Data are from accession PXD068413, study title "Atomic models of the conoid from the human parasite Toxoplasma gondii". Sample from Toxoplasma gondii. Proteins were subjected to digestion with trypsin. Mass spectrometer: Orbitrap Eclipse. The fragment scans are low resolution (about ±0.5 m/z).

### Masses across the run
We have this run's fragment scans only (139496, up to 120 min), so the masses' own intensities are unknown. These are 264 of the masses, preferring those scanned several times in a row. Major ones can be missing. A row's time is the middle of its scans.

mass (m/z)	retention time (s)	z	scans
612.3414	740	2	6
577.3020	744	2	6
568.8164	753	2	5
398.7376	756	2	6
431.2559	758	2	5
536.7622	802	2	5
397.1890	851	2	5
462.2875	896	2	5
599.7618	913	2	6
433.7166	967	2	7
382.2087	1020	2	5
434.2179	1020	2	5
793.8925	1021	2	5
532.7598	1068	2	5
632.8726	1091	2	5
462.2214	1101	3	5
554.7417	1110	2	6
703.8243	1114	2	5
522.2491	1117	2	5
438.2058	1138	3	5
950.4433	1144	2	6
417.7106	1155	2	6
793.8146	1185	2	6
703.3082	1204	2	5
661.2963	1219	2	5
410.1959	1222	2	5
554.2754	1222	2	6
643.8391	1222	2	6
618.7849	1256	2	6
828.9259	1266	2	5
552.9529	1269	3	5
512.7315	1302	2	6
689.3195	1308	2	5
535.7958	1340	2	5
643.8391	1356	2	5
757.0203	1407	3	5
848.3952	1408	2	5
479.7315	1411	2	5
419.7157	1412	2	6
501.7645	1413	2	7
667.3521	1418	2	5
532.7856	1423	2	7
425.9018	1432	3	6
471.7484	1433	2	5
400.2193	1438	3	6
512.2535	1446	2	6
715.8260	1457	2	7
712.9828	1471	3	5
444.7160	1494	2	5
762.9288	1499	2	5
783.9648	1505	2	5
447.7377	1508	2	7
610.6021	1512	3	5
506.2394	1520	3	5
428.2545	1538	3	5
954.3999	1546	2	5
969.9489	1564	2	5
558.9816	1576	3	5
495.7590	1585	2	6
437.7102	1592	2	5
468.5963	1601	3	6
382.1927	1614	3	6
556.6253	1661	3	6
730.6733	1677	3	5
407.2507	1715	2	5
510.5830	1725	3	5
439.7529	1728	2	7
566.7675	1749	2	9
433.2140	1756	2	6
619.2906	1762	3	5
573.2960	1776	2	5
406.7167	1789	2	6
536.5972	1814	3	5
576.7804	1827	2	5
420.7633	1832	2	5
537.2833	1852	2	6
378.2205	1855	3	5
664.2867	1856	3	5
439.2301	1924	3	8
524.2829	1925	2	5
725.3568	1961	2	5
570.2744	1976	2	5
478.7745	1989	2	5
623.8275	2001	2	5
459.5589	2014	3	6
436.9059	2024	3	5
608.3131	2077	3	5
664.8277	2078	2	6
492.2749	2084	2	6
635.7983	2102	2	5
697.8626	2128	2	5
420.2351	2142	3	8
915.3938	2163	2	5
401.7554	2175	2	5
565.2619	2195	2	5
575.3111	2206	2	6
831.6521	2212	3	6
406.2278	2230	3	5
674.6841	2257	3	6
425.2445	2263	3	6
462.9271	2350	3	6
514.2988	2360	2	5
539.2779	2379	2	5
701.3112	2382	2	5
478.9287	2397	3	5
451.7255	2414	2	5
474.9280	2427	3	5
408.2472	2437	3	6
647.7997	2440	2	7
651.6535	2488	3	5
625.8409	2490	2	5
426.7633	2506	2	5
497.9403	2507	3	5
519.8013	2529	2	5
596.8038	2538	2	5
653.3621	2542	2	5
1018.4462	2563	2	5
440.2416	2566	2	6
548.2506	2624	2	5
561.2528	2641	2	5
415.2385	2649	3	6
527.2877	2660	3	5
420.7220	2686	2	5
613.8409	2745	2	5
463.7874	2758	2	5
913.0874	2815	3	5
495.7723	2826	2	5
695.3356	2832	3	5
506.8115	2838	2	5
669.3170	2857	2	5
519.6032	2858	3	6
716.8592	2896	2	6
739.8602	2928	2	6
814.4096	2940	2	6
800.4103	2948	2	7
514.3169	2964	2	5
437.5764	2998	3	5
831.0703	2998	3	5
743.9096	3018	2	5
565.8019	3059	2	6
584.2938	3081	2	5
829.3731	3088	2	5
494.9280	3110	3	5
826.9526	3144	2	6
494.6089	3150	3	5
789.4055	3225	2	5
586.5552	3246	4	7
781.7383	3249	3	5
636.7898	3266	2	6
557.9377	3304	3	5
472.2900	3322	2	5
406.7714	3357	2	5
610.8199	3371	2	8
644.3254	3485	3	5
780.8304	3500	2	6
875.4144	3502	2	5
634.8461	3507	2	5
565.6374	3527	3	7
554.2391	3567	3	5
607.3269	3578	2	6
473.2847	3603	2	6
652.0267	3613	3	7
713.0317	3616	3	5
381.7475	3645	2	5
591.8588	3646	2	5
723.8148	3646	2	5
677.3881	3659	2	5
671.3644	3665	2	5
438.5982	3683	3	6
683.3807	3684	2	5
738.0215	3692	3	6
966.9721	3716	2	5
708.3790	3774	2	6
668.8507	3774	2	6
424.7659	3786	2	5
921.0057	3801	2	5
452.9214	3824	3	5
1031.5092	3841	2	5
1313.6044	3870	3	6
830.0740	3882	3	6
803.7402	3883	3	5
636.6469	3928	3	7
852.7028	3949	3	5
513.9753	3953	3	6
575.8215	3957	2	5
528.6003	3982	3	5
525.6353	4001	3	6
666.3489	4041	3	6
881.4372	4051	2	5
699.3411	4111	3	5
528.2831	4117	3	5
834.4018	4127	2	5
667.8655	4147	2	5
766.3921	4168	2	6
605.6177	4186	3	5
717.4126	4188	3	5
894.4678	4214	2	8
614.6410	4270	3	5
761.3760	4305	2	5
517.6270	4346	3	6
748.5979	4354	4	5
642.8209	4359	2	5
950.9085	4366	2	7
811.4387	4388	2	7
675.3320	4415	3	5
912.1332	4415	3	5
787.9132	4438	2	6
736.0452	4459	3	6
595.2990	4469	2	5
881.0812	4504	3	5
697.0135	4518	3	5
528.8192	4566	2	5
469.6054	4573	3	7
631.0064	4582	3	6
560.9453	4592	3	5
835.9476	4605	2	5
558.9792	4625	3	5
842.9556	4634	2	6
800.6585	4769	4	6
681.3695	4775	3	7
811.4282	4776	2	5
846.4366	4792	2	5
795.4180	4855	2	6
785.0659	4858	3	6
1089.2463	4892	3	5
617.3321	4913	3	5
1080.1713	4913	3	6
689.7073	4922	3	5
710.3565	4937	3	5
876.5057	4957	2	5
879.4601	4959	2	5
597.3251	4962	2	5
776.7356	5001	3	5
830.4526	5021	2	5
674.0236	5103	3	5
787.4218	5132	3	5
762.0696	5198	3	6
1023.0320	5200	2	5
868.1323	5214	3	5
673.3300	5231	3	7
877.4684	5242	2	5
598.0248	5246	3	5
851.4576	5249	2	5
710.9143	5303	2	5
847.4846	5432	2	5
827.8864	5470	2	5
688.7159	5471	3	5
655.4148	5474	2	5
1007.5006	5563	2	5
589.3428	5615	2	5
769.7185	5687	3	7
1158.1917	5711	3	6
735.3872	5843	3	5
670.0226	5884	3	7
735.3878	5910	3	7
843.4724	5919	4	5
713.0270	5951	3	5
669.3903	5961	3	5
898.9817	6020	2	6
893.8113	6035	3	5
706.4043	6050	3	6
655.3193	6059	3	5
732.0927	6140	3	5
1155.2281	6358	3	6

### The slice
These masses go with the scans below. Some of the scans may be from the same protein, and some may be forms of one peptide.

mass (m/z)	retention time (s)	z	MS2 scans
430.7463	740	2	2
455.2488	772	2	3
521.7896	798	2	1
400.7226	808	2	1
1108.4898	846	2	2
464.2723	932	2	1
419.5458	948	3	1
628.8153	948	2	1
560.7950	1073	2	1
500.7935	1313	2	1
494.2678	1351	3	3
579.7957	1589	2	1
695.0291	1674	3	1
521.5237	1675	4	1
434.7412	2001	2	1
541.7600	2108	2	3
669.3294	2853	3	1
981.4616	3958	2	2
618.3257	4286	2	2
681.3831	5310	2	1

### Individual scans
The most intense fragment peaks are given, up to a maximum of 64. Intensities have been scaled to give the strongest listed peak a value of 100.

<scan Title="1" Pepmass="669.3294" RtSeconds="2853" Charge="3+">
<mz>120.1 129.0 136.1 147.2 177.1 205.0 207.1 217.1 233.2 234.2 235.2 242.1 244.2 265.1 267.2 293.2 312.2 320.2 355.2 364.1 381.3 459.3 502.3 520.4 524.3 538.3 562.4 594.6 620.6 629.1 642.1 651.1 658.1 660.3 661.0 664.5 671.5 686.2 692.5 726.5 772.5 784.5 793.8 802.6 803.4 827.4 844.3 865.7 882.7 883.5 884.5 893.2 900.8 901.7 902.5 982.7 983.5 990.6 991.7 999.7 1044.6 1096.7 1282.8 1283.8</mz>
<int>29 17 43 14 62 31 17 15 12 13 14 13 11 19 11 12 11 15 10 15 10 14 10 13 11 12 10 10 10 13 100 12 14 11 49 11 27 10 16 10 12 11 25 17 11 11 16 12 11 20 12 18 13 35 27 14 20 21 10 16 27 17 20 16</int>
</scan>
Potential peptides:
1. GFDTSDTPGEVQTPDALKK (99%)
From: Methionine aminopeptidase (TGRH88_072190, A0A7J6K3L4)
Fragment ions:
642.1,y12++
177.1,a2+
901.7,y17++
205.0,b2+
120.1,immonium F
671.5,y6+
793.8,y15++
883.5,y8-NH3+
1282.8,y12+
844.3,y16++
1283.8,y12+ 13C
692.5,y13++
999.7,y9+
320.2,b3+
459.3,y4+
147.2,y1+
900.8,y8+
772.5,y7+
884.5,y8-NH3+ 13C
882.7,y8-H2O+

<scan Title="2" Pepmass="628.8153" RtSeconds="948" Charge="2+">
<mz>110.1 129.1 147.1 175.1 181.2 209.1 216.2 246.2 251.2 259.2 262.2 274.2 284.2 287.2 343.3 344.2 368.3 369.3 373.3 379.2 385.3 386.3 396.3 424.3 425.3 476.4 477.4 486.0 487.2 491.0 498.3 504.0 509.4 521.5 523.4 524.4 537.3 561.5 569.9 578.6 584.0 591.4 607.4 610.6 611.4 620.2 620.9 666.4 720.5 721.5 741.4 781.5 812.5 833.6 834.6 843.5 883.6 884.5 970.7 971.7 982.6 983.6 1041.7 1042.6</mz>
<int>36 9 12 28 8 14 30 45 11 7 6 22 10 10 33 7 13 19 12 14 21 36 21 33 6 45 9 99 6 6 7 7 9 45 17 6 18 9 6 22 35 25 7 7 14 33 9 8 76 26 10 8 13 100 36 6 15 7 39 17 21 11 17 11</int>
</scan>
Potential peptides:
1. TNAHLEDTVTR (99%)
From: non-specific serine/threonine protein kinase (TGRH88_005480, A0A7J6KES8)
Fragment ions:
833.6,y7+
486.0,y8++
720.5,y6+
521.5,y9++
476.4,y4+
970.7,y8+
834.6,y7+ 13C
110.1,immonium H
620.2,prec-H2O++
424.3,b4+
216.2,b2+
175.1,y1+
721.5,y6+ 13C
591.4,y5+
578.6,y10++
396.3,a4+
537.3,b5+
1041.7,y9+
971.7,y8+ 13C
1042.6,y9+ 13C
287.2,b3+
477.4,y4+ 13C
509.4,a5+
781.5,b7+
666.4,b6+
425.3,b4+ 13C

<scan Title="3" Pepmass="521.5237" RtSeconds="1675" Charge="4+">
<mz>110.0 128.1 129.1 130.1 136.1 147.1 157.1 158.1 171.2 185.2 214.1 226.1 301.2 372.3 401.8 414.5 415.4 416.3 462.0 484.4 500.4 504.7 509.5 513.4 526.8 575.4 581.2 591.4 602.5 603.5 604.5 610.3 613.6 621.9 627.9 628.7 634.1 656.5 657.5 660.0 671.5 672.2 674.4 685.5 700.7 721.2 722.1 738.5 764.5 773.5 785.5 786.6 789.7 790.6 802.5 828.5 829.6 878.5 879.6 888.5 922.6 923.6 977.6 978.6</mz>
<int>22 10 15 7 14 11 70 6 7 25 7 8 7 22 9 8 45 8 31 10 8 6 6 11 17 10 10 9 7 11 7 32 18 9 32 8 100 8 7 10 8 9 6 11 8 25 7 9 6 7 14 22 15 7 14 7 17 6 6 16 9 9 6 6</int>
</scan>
Potential peptides:
1. ALASYHSQGFVHGDLKPQK (99%)
From: non-specific serine/threonine protein kinase (TGRH88_005480, A0A7J6KES8)
Fragment ions:
634.1,y17+++
157.1,a2+
610.3,y16+++
462.0,y8++
185.2,b2+
721.2,y13++
372.3,y3+
613.6,y5+ or y11++
526.8,y14+++
789.7,y14++
136.1,immonium Y
785.5,y7+
147.1,y1+
581.2,b11++ or y15+++
922.6,y8+
671.5,y18+++
500.4,y4+

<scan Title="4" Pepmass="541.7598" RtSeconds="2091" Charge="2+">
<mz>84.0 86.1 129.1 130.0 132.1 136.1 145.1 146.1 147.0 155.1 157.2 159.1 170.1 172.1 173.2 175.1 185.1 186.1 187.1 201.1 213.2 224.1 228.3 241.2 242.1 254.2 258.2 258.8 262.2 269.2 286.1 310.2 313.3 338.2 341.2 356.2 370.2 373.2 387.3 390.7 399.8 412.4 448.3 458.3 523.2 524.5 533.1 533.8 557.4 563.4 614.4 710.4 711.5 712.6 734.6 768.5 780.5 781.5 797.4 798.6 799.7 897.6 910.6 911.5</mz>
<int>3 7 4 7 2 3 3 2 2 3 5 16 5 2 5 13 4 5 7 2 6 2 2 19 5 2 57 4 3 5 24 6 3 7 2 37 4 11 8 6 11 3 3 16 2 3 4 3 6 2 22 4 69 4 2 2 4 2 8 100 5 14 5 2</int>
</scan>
Potential peptides:
1. TALSFDADSR (99%)
From: BOS complex subunit TMEM147 (TGME49_226270, S8EXK3)
Fragment ions:
258.2,a3+
286.1,b3+
175.1,y1+
373.2,b4+
797.4,y7+
86.1,immonium L/I
173.2,b2+
157.2,y1-H2O+
710.4,y6+
145.1,a2+
155.1,b2-H2O+
262.2,y2+
448.3,y4+
563.4,y5+

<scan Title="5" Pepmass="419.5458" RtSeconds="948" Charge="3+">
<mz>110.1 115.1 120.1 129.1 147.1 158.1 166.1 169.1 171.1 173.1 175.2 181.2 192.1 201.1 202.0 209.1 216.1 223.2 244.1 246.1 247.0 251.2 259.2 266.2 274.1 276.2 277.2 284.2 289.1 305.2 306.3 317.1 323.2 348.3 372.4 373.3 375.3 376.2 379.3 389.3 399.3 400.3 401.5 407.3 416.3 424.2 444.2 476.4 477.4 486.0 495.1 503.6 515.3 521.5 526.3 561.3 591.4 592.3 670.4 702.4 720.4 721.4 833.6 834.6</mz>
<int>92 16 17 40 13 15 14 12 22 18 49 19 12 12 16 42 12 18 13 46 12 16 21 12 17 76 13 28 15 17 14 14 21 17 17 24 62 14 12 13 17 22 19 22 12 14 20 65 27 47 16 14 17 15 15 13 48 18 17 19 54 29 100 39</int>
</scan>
The same neutral mass as scan 2, in a different charge state and at about the same time. Recurring here: that scan's b4+, y1+, y4+, y5+, y6+, y7+, y8++ and y9++.
Potential peptides:
1. TNAHLEDTVTR (99%)
From: non-specific serine/threonine protein kinase (TGRH88_005480, A0A7J6KES8)
Fragment ions:
833.6,y7+
110.1,immonium H
276.2,y2+
476.4,y4+
375.3,y3+
720.4,y6+
175.2,y1+
591.4,y5+
486.0,y8++
834.6,y7+ 13C
721.4,y6+ 13C
477.4,y4+ 13C
407.3,b4-NH3+
259.2,a3+ or y2-NH3+
592.3,y5+ 13C
521.5,y9++
424.2,b4+
376.2,y3+ 13C
216.1,b2+

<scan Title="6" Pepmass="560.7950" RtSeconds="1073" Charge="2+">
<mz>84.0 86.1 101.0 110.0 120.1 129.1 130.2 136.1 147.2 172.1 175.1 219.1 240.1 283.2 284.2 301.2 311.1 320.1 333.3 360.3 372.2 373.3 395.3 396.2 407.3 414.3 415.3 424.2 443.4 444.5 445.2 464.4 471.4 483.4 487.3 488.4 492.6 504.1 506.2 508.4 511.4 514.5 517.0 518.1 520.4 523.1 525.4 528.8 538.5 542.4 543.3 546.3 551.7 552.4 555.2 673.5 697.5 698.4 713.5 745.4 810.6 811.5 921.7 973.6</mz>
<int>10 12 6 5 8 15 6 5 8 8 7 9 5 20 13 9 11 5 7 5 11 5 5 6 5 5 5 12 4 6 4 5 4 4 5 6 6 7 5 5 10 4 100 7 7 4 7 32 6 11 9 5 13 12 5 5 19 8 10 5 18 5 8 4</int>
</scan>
Potential peptides:
1. M[Oxidation]YISVVQHK (99%)
From: non-specific serine/threonine protein kinase (TGRH88_005480, A0A7J6KES8)
Fragment ions:
283.2,a2+
697.5,y6+
810.6,y7+
129.1,y1-H2O+
551.7,prec-H2O++
284.2,y2+
424.2,b3+
86.1,immonium L/I
311.1,b2+
511.4,y4+
147.2,y1+
698.4,y6+ 13C
120.1,a1+
396.2,a3+
395.3,y3-NH3+
136.1,immonium Y
811.5,y7+ 13C
487.3,y8++
973.6,y8+

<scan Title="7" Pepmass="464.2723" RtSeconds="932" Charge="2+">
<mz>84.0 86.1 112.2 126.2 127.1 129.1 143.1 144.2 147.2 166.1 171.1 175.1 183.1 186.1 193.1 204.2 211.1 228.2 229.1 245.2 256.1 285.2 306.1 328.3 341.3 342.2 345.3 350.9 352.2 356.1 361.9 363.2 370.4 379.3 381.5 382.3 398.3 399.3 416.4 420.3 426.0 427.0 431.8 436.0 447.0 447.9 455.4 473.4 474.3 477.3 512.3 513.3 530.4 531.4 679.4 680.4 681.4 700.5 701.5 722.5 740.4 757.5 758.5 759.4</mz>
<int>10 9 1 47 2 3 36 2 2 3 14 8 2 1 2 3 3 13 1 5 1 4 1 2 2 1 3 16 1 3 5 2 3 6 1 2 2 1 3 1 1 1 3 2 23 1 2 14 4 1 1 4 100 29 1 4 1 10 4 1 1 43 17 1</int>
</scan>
Potential peptides: no confident match

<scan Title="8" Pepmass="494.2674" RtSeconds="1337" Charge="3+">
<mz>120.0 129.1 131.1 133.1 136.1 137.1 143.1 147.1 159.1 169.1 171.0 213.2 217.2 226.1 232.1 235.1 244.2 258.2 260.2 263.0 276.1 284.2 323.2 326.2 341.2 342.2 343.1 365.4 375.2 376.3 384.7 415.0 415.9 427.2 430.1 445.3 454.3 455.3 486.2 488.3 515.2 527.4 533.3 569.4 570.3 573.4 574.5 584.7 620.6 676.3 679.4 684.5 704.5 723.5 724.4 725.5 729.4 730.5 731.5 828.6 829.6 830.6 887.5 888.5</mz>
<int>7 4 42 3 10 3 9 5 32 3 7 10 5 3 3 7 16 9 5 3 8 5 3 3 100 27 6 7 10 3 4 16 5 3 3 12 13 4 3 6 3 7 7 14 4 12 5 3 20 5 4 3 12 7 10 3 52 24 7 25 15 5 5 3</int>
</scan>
Potential peptides:
1. GSLRPGNDLDLAPR (55%)
2. other (45%)
From: Transporter, cation channel family protein (TGME49_205265, S8F8T8), if the peptide is right
Fragment ions:
341.2,b7++
258.2,b3+
684.5,y6+

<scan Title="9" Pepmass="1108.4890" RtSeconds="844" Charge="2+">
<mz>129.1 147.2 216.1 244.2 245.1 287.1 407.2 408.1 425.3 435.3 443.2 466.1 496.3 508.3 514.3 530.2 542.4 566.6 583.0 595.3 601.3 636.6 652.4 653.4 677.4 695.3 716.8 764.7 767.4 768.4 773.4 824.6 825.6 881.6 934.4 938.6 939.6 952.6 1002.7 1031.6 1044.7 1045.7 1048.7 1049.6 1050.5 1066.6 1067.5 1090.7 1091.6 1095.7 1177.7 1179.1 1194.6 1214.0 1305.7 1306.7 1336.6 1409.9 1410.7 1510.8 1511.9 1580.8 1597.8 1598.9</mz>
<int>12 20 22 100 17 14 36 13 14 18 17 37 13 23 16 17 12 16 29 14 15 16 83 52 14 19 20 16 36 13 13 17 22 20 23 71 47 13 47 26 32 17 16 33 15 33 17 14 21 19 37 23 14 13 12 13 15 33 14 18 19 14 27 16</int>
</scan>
Potential peptides:
1. GTSSQSASTSQQQGGGN[Deamidated]GSTYPK (95%)
From: BOS complex subunit TMEM147 (TGME49_226270, S8EXK3)
Fragment ions:
244.2,y2+
652.4,y6+
938.6,y10+
939.6,y10+ 13C
767.4,y7+
407.2,y3+
1066.6,y11+
1409.9,y14+
1597.8,y16+
508.3,y4+
147.2,y1+
881.6,y9+
1511.9,y15+ 13C
1510.8,y15+
1067.5,y11+ 13C
530.2,b6-H2O+
824.6,y8+
1598.9,y16+ 13C
601.3,b7-H2O+
1580.8,y16-NH3+
1194.6,y12+
595.3,y5+
1410.7,y14+ 13C
408.1,y3+ 13C
768.4,y7+ 13C
1306.7,y13-NH3+ 13C
1305.7,y13-NH3+
129.1,y1-H2O+

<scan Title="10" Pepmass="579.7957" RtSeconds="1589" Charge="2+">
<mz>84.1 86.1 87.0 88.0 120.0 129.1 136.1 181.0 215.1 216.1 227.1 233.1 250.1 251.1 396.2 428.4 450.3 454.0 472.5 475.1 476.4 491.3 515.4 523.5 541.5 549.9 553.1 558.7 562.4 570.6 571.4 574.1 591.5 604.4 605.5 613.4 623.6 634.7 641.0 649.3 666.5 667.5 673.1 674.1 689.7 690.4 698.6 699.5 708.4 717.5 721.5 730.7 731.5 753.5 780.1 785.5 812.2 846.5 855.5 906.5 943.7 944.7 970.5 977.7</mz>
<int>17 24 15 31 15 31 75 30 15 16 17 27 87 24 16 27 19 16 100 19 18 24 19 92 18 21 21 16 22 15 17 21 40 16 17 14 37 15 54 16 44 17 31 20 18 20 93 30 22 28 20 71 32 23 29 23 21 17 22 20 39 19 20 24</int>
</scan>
Potential peptides: no confident match

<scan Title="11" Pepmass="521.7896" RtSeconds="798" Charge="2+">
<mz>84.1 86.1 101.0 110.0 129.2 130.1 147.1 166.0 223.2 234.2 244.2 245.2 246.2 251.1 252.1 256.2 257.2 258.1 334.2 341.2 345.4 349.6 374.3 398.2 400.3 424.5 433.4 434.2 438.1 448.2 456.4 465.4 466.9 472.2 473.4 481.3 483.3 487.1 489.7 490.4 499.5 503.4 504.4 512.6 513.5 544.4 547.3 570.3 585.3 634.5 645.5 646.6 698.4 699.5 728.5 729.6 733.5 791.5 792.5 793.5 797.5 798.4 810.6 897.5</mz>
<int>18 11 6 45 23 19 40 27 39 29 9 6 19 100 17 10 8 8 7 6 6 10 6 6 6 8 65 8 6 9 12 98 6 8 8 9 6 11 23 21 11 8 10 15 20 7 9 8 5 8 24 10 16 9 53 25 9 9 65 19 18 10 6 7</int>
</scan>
Potential peptides:
1. LHM[Oxidation]TAQVVK (99%)
From: non-specific serine/threonine protein kinase (TGRH88_005480, A0A7J6KES8)
Fragment ions:
251.1,b2+
465.4,y8++
792.5,y7+
110.0,immonium H
147.1,y1+
223.2,a2+
645.5,y6+
129.2,y1-H2O+
793.5,y7+ 13C
246.2,y2+
797.5,b7+
698.4,b6+
456.4,y4-NH3+ or y8-H2O++
499.5,b4+
798.4,b7+ 13C
646.6,y6+ 13C
481.3,b4-H2O+
699.5,b6+ 13C
570.3,b5+
544.4,y5+
345.4,y3+
398.2,b3+

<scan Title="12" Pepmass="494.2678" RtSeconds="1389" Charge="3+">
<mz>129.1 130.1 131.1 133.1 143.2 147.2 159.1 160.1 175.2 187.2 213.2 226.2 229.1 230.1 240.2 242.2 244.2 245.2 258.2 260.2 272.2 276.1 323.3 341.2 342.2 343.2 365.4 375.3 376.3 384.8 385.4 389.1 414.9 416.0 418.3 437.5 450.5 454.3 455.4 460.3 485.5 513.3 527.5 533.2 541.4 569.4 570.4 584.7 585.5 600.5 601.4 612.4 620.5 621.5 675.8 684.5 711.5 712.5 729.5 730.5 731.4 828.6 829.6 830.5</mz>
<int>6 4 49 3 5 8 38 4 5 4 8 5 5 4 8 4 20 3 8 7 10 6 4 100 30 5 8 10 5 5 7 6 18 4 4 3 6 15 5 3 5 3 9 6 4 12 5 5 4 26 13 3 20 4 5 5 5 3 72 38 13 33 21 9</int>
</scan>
Potential peptides:
1. GSLRPGNDLDLAPR (95%)
From: Transporter, cation channel family protein (TGME49_205265, S8F8T8)
Fragment ions:
272.2,y2+
258.2,b3+
240.2,b3-H2O+
684.5,y6+
175.2,y1+
513.3,b10++
612.4,y11++

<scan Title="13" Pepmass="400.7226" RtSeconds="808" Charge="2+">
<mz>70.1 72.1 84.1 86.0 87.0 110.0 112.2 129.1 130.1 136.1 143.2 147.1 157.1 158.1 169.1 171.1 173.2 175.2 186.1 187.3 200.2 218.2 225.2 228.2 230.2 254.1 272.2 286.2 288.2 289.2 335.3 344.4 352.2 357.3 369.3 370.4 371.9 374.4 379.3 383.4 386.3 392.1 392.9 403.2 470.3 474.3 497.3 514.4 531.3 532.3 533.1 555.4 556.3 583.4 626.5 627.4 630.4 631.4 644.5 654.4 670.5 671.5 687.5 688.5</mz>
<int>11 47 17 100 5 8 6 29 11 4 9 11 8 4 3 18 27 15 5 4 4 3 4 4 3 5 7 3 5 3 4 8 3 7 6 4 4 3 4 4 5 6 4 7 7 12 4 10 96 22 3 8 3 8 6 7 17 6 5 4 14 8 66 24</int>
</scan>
Potential peptides:
1. LGVGANNR (99%)
From: non-specific serine/threonine protein kinase (TGRH88_005480, A0A7J6KES8)
Fragment ions:
531.3,y5+
687.5,y7+
72.1,immonium V
688.5,y7+ 13C
532.3,y5+ 13C
171.1,b2+
630.4,y6+
175.2,y1+
670.5,y7-NH3+
474.3,y4+
143.2,a2+
157.1,y1-H2O+
671.5,y7-NH3+ 13C
272.2,y2-NH3+
403.2,y3+
631.4,y6+ 13C
626.5,b7+
386.3,y3-NH3+
289.2,y2+

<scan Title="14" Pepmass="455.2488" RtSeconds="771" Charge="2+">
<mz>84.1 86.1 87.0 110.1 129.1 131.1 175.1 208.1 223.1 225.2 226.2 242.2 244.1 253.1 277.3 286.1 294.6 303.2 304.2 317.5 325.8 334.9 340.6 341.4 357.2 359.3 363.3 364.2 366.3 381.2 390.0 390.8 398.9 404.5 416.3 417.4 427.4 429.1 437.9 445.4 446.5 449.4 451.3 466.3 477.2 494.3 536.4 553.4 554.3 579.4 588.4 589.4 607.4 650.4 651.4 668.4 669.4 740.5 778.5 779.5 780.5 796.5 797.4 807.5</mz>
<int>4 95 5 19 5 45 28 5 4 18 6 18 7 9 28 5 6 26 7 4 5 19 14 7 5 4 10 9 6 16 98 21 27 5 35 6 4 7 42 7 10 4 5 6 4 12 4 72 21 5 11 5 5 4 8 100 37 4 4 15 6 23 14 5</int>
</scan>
Potential peptides:
1. LQDHIQR (98%)
From: non-specific serine/threonine protein kinase (TGRH88_005480, A0A7J6KES8)
Fragment ions:
668.4,y5+
553.4,y4+
669.4,y5+ 13C
416.3,y3+
277.3,y4++
175.1,y1+
398.9,y6++
303.2,y2+
796.5,y6+
554.3,y4+ 13C
110.1,immonium H
334.9,y5++
242.2,b2+
225.2,b2-NH3+
779.5,y6-NH3+
797.4,y6+ 13C
494.3,b4+
446.5,prec-H2O++
651.4,y5-NH3+
417.4,y3+ 13C
780.5,y6-NH3+ 13C
466.3,a4+
286.1,y2-NH3+
607.4,b5+
357.2,b3+
579.4,a5+
477.2,b4-NH3+
536.4,y4-NH3+
650.4,y5-H2O+
778.5,y6-H2O+

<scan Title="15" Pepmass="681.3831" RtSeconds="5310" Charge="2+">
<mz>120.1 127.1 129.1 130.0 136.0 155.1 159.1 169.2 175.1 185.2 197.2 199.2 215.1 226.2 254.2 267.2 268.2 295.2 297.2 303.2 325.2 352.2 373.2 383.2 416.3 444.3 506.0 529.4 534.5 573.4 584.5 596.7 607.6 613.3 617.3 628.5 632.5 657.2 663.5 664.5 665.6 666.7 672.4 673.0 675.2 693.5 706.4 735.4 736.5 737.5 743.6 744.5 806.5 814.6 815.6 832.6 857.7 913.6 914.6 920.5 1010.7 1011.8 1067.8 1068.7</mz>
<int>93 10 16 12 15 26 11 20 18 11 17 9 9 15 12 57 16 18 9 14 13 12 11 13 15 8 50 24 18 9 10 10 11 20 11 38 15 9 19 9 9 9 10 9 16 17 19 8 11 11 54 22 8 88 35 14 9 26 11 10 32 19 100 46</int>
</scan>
Potential peptides:
1. FFGPVADVLLQR (99%)
From: Uncharacterized protein (TGME49_227990, S8G6E6)
Fragment ions:
1067.8,y10+
814.6,y7+
267.2,a2+
743.6,y6+
506.0,y9++
1068.7,y10+ 13C
628.5,y5+
815.6,y7+ 13C
1010.7,y9+
913.6,y8+
529.4,y4+
744.5,y6+ 13C
706.4,a7+
1011.8,y9+ 13C
175.1,y1+
295.2,b2+
534.5,y10++
416.3,y3+
303.2,y2+
352.2,b3+
914.6,y8+ 13C
672.4,prec-H2O++

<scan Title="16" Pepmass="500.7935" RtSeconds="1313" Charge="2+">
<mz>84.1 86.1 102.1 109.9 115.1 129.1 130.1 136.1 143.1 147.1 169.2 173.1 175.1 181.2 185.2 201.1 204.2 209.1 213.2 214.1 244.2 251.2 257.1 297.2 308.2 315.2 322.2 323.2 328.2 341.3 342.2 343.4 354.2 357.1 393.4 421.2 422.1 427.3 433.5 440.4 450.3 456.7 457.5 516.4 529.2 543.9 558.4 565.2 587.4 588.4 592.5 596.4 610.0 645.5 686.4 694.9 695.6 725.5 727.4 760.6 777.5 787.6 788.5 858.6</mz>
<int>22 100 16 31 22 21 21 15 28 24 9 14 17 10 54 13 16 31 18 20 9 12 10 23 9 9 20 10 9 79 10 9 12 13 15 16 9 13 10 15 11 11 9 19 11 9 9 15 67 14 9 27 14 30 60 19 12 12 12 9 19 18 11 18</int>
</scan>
Potential peptides:
1. AAATVAANALK (99%)
From: Methionine aminopeptidase (TGRH88_072190, A0A7J6K3L4)
Fragment ions:
86.1,immonium L/I
587.4,y6+
686.4,y7+
143.1,b2+
147.1,y1+
297.2,b4-H2O+
115.1,a2+
214.1,b3+
516.4,y5+
858.6,y9+
787.6,y8+
588.4,y6+ 13C
427.3,y4-H2O+
788.5,y8+ 13C
315.2,b4+

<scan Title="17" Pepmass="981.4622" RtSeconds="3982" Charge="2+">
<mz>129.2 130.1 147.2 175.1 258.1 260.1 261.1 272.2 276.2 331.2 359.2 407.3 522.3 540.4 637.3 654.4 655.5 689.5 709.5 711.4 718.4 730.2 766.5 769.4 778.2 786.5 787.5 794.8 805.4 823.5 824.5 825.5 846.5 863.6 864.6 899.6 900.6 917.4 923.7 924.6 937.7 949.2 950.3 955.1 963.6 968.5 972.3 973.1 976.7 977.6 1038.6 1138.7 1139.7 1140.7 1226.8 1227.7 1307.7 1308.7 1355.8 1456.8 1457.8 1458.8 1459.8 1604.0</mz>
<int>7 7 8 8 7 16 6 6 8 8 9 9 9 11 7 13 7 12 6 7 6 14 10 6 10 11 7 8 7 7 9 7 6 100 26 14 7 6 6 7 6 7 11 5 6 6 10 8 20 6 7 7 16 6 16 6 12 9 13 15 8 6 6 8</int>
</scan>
Potential peptides:
1. SGDVFTESYLPPEHLDR (99%)
From: non-specific serine/threonine protein kinase (TGRH88_005480, A0A7J6KES8)
Fragment ions:
863.6,y7+
864.6,y7+ 13C
976.7,y8+
260.1,b3+
1139.7,y9+
1226.8,y10+
1456.8,y12+
1355.8,y11+
540.4,y4+
766.5,y6+
359.2,b4+
175.1,y1+
1604.0,y13+
1457.8,y12+ 13C
331.2,a4+
823.5,b8+
805.4,b8-H2O+
718.4,b7-H2O+
272.2,y2-H2O+
1140.7,y9+ 13C
846.5,y7-NH3+
1227.7,y10+ 13C
977.6,y8+ 13C
968.5,b9-H2O+

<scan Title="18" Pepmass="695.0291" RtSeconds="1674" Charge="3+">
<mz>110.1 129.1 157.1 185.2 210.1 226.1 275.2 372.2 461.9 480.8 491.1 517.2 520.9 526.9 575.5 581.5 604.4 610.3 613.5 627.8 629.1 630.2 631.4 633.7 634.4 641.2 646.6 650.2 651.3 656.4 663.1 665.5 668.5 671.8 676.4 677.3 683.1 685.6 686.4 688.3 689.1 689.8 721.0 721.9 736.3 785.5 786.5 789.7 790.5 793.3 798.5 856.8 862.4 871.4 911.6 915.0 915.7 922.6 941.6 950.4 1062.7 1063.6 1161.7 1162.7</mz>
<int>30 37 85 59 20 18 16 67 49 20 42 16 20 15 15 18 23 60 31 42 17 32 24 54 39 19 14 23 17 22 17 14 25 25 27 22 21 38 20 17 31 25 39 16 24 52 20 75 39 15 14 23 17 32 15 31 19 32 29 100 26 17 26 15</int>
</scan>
The same neutral mass as scan 3, at another charge and at about the same time. The peaks in common include that scan's y7+, y8+, y8++, y13++, y14++, y14+++, y16+++ and y17+++.
Potential peptides:
1. ALASYHSQGFVHGDLKPQK (99%)
From: non-specific serine/threonine protein kinase (TGRH88_005480, A0A7J6KES8)
Fragment ions:
950.4,y17++
157.1,a2+
789.7,y14++
372.2,y3+
610.3,y16+++
185.2,b2+
633.7,y17+++
785.5,y7+
461.9,y8++
491.1,b14+++
721.0,y13++
129.1,y1-H2O+
871.4,y15++
922.6,y8+
689.1,prec-H2O+++
613.5,y5+ or y11++
110.1,immonium H
1062.7,b10+
1161.7,b11+
668.5,y12-H2O++
736.3,b14++
856.8,b16++
650.2,b12++
786.5,y7+ 13C
581.5,b11++
1063.6,b10+ 13C
275.2,y2+
526.9,y14+++
1162.7,b11+ 13C
646.6,b18+++

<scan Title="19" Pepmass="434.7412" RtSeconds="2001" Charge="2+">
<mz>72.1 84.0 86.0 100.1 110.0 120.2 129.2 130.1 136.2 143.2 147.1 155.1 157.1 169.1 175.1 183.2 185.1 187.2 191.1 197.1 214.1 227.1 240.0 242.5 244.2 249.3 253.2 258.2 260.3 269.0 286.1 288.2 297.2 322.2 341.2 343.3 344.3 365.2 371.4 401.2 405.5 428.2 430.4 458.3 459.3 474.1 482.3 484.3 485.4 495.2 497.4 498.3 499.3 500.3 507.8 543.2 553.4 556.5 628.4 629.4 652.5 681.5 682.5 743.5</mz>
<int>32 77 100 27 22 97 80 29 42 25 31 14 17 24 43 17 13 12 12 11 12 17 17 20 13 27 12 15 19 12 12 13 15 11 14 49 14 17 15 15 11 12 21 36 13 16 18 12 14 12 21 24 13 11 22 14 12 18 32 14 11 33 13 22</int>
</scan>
Potential peptides: no reliable match

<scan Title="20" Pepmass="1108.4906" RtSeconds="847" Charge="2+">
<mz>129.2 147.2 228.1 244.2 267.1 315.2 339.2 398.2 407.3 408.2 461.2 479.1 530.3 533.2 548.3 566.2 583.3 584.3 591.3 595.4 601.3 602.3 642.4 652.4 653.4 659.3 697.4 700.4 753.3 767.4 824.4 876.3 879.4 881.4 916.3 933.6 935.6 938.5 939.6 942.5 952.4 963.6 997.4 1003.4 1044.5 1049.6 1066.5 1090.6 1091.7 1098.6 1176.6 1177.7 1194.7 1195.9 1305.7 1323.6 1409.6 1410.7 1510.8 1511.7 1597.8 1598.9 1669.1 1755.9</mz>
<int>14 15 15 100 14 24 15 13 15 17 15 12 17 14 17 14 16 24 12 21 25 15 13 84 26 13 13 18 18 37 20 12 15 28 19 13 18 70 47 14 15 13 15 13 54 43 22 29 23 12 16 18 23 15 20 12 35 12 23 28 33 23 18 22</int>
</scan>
Same precursor as scan 9 and at about the same time. The peaks in common include that scan's y8+, y9+, y10+, y11+, y12+, y14+, y15+ and y16+.
Potential peptides:
1. GTSSQSASTSQQQGGGN[Deamidated]GSTYPK (95%)
From: BOS complex subunit TMEM147 (TGME49_226270, S8EXK3)
Fragment ions:
244.2,y2+
652.4,y6+
938.5,y10+
939.6,y10+ 13C
767.4,y7+
1409.6,y14+
1597.8,y16+
881.4,y9+
653.4,y6+ 13C
601.3,b7-H2O+
315.2,b4-H2O+
1194.7,y12+
1598.9,y16+ 13C
1510.8,y15+
1066.5,y11+
1755.9,y18+
595.4,y5+
824.4,y8+
1305.7,y13-NH3+
530.3,b6-H2O+
548.3,b6+
1176.6,y12-H2O+
461.2,b5+
147.2,y1+
407.3,y3+
1195.9,y12+ 13C
228.1,b3-H2O+
942.5,y19++
129.2,y1-H2O+
933.6,y19-H2O++
591.3,a7+
876.3,b10-H2O+
1410.7,y14+ 13C

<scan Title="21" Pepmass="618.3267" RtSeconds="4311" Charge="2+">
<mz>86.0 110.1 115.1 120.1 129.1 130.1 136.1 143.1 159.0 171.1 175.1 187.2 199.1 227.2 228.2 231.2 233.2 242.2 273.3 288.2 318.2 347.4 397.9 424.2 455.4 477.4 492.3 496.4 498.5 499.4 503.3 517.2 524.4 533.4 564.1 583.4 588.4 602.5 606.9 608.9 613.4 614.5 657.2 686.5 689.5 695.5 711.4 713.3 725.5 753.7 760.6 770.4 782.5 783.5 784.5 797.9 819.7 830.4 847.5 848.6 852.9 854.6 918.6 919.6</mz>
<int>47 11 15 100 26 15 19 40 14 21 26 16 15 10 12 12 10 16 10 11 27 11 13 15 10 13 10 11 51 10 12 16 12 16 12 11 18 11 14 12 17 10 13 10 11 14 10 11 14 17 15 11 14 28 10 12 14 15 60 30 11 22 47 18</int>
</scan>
Potential peptides:
1. GLFASM[Oxidation]DPLLR (99%)
From: Uncharacterized protein (TGME49_227990, S8G6E6)
Fragment ions:
120.1,immonium F
847.5,y7+
498.5,y4+
86.0,immonium L/I
918.6,y8+
143.1,a2+
848.6,y7+ 13C
318.2,b3+
175.1,y1+
171.1,b2+
919.6,y8+ 13C
613.4,y5+
533.4,y9++
760.6,y6+
288.2,y2+
499.4,y4+ 13C

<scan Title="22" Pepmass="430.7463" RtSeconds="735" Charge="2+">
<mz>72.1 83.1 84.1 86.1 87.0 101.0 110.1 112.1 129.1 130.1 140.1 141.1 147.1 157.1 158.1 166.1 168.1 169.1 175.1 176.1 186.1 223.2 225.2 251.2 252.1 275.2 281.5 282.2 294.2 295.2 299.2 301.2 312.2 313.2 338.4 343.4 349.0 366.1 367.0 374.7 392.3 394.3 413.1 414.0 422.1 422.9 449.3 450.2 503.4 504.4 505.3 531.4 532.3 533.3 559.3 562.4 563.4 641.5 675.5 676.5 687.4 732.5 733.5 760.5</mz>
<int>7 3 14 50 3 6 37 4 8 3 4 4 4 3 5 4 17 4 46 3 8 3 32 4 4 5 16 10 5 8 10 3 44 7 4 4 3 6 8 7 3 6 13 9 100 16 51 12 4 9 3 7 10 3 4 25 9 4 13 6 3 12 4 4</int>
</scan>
Potential peptides:
1. QGLLHHR (99%)
From: non-specific serine/threonine protein kinase (TGRH88_005480, A0A7J6KES8)
Fragment ions:
422.1,prec-H2O++
449.3,y3+
86.1,immonium L/I
175.1,y1+
312.2,y2+
110.1,immonium H
562.4,y4+
168.1,b2-H2O+
675.5,y5+
732.5,y6+
450.2,y3+ 13C
532.3,b5-NH3+
282.2,b3-NH3+
299.2,b3+
563.4,y4+ 13C
295.2,y2-NH3+
186.1,b2+
367.0,y6++
531.4,b5-H2O+
101.0,a1+
394.3,b4-H2O+
676.5,y5+ 13C
294.2,y2-H2O+
733.5,y6+ 13C
533.3,b5-NH3+ 13C

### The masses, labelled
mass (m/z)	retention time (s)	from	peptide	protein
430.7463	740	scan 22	QGLLHHR	non-specific serine/threonine protein kinase (A0A7J6KES8)
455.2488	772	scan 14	LQDHIQR	non-specific serine/threonine protein kinase (A0A7J6KES8)
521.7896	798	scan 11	LHM[Oxidation]TAQVVK	non-specific serine/threonine protein kinase (A0A7J6KES8)
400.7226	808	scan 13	LGVGANNR	non-specific serine/threonine protein kinase (A0A7J6KES8)
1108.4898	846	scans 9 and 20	GTSSQSASTSQQQGGGN[Deamidated]GSTYPK	BOS complex subunit TMEM147 (S8EXK3)
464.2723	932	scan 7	not assigned	-
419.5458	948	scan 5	TNAHLEDTVTR	non-specific serine/threonine protein kinase (A0A7J6KES8)
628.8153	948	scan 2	TNAHLEDTVTR	non-specific serine/threonine protein kinase (A0A7J6KES8)
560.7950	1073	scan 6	M[Oxidation]YISVVQHK	non-specific serine/threonine protein kinase (A0A7J6KES8)
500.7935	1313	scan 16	AAATVAANALK	Methionine aminopeptidase (A0A7J6K3L4)
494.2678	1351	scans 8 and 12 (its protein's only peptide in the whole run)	GSLRPGNDLDLAPR	Transporter, cation channel family protein (S8F8T8) (rests on one peptide)
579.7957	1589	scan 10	not assigned	-
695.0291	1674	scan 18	ALASYHSQGFVHGDLKPQK	non-specific serine/threonine protein kinase (A0A7J6KES8)
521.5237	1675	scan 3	ALASYHSQGFVHGDLKPQK	non-specific serine/threonine protein kinase (A0A7J6KES8)
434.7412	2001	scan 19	not assigned	-
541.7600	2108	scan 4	TALSFDADSR	BOS complex subunit TMEM147 (S8EXK3)
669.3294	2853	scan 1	GFDTSDTPGEVQTPDALKK	Methionine aminopeptidase (A0A7J6K3L4)
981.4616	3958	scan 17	SGDVFTESYLPPEHLDR	non-specific serine/threonine protein kinase (A0A7J6KES8)
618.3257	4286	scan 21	GLFASM[Oxidation]DPLLR	Uncharacterized protein (S8G6E6)
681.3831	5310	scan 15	FFGPVADVLLQR	Uncharacterized protein (S8G6E6)

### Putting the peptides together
- Scans 1 and 16: 2 peptides of Methionine aminopeptidase (TGRH88_072190, A0A7J6K3L4). These scans cover residues 228-246 and 249-259 of its 484 residues.
- Scans 2, 3, 5, 6, 11, 13, 14, 17, 18 and 22: 8 peptides of non-specific serine/threonine protein kinase (TGRH88_005480, A0A7J6KES8). These scans cover residues 48-56, 127-134, 172-182, 254-260, 339-366, 391-407 and 506-512 of its 535 residues.
- Scans 4, 9 and 20: 2 peptides of BOS complex subunit TMEM147 (TGME49_226270, S8EXK3). These scans cover residues 92-101 and 234-256 of its 258 residues.
- Scans 15 and 21: 2 peptides of Uncharacterized protein (TGME49_227990, S8G6E6). These scans cover residues 409-419 and 830-841 of its 905 residues.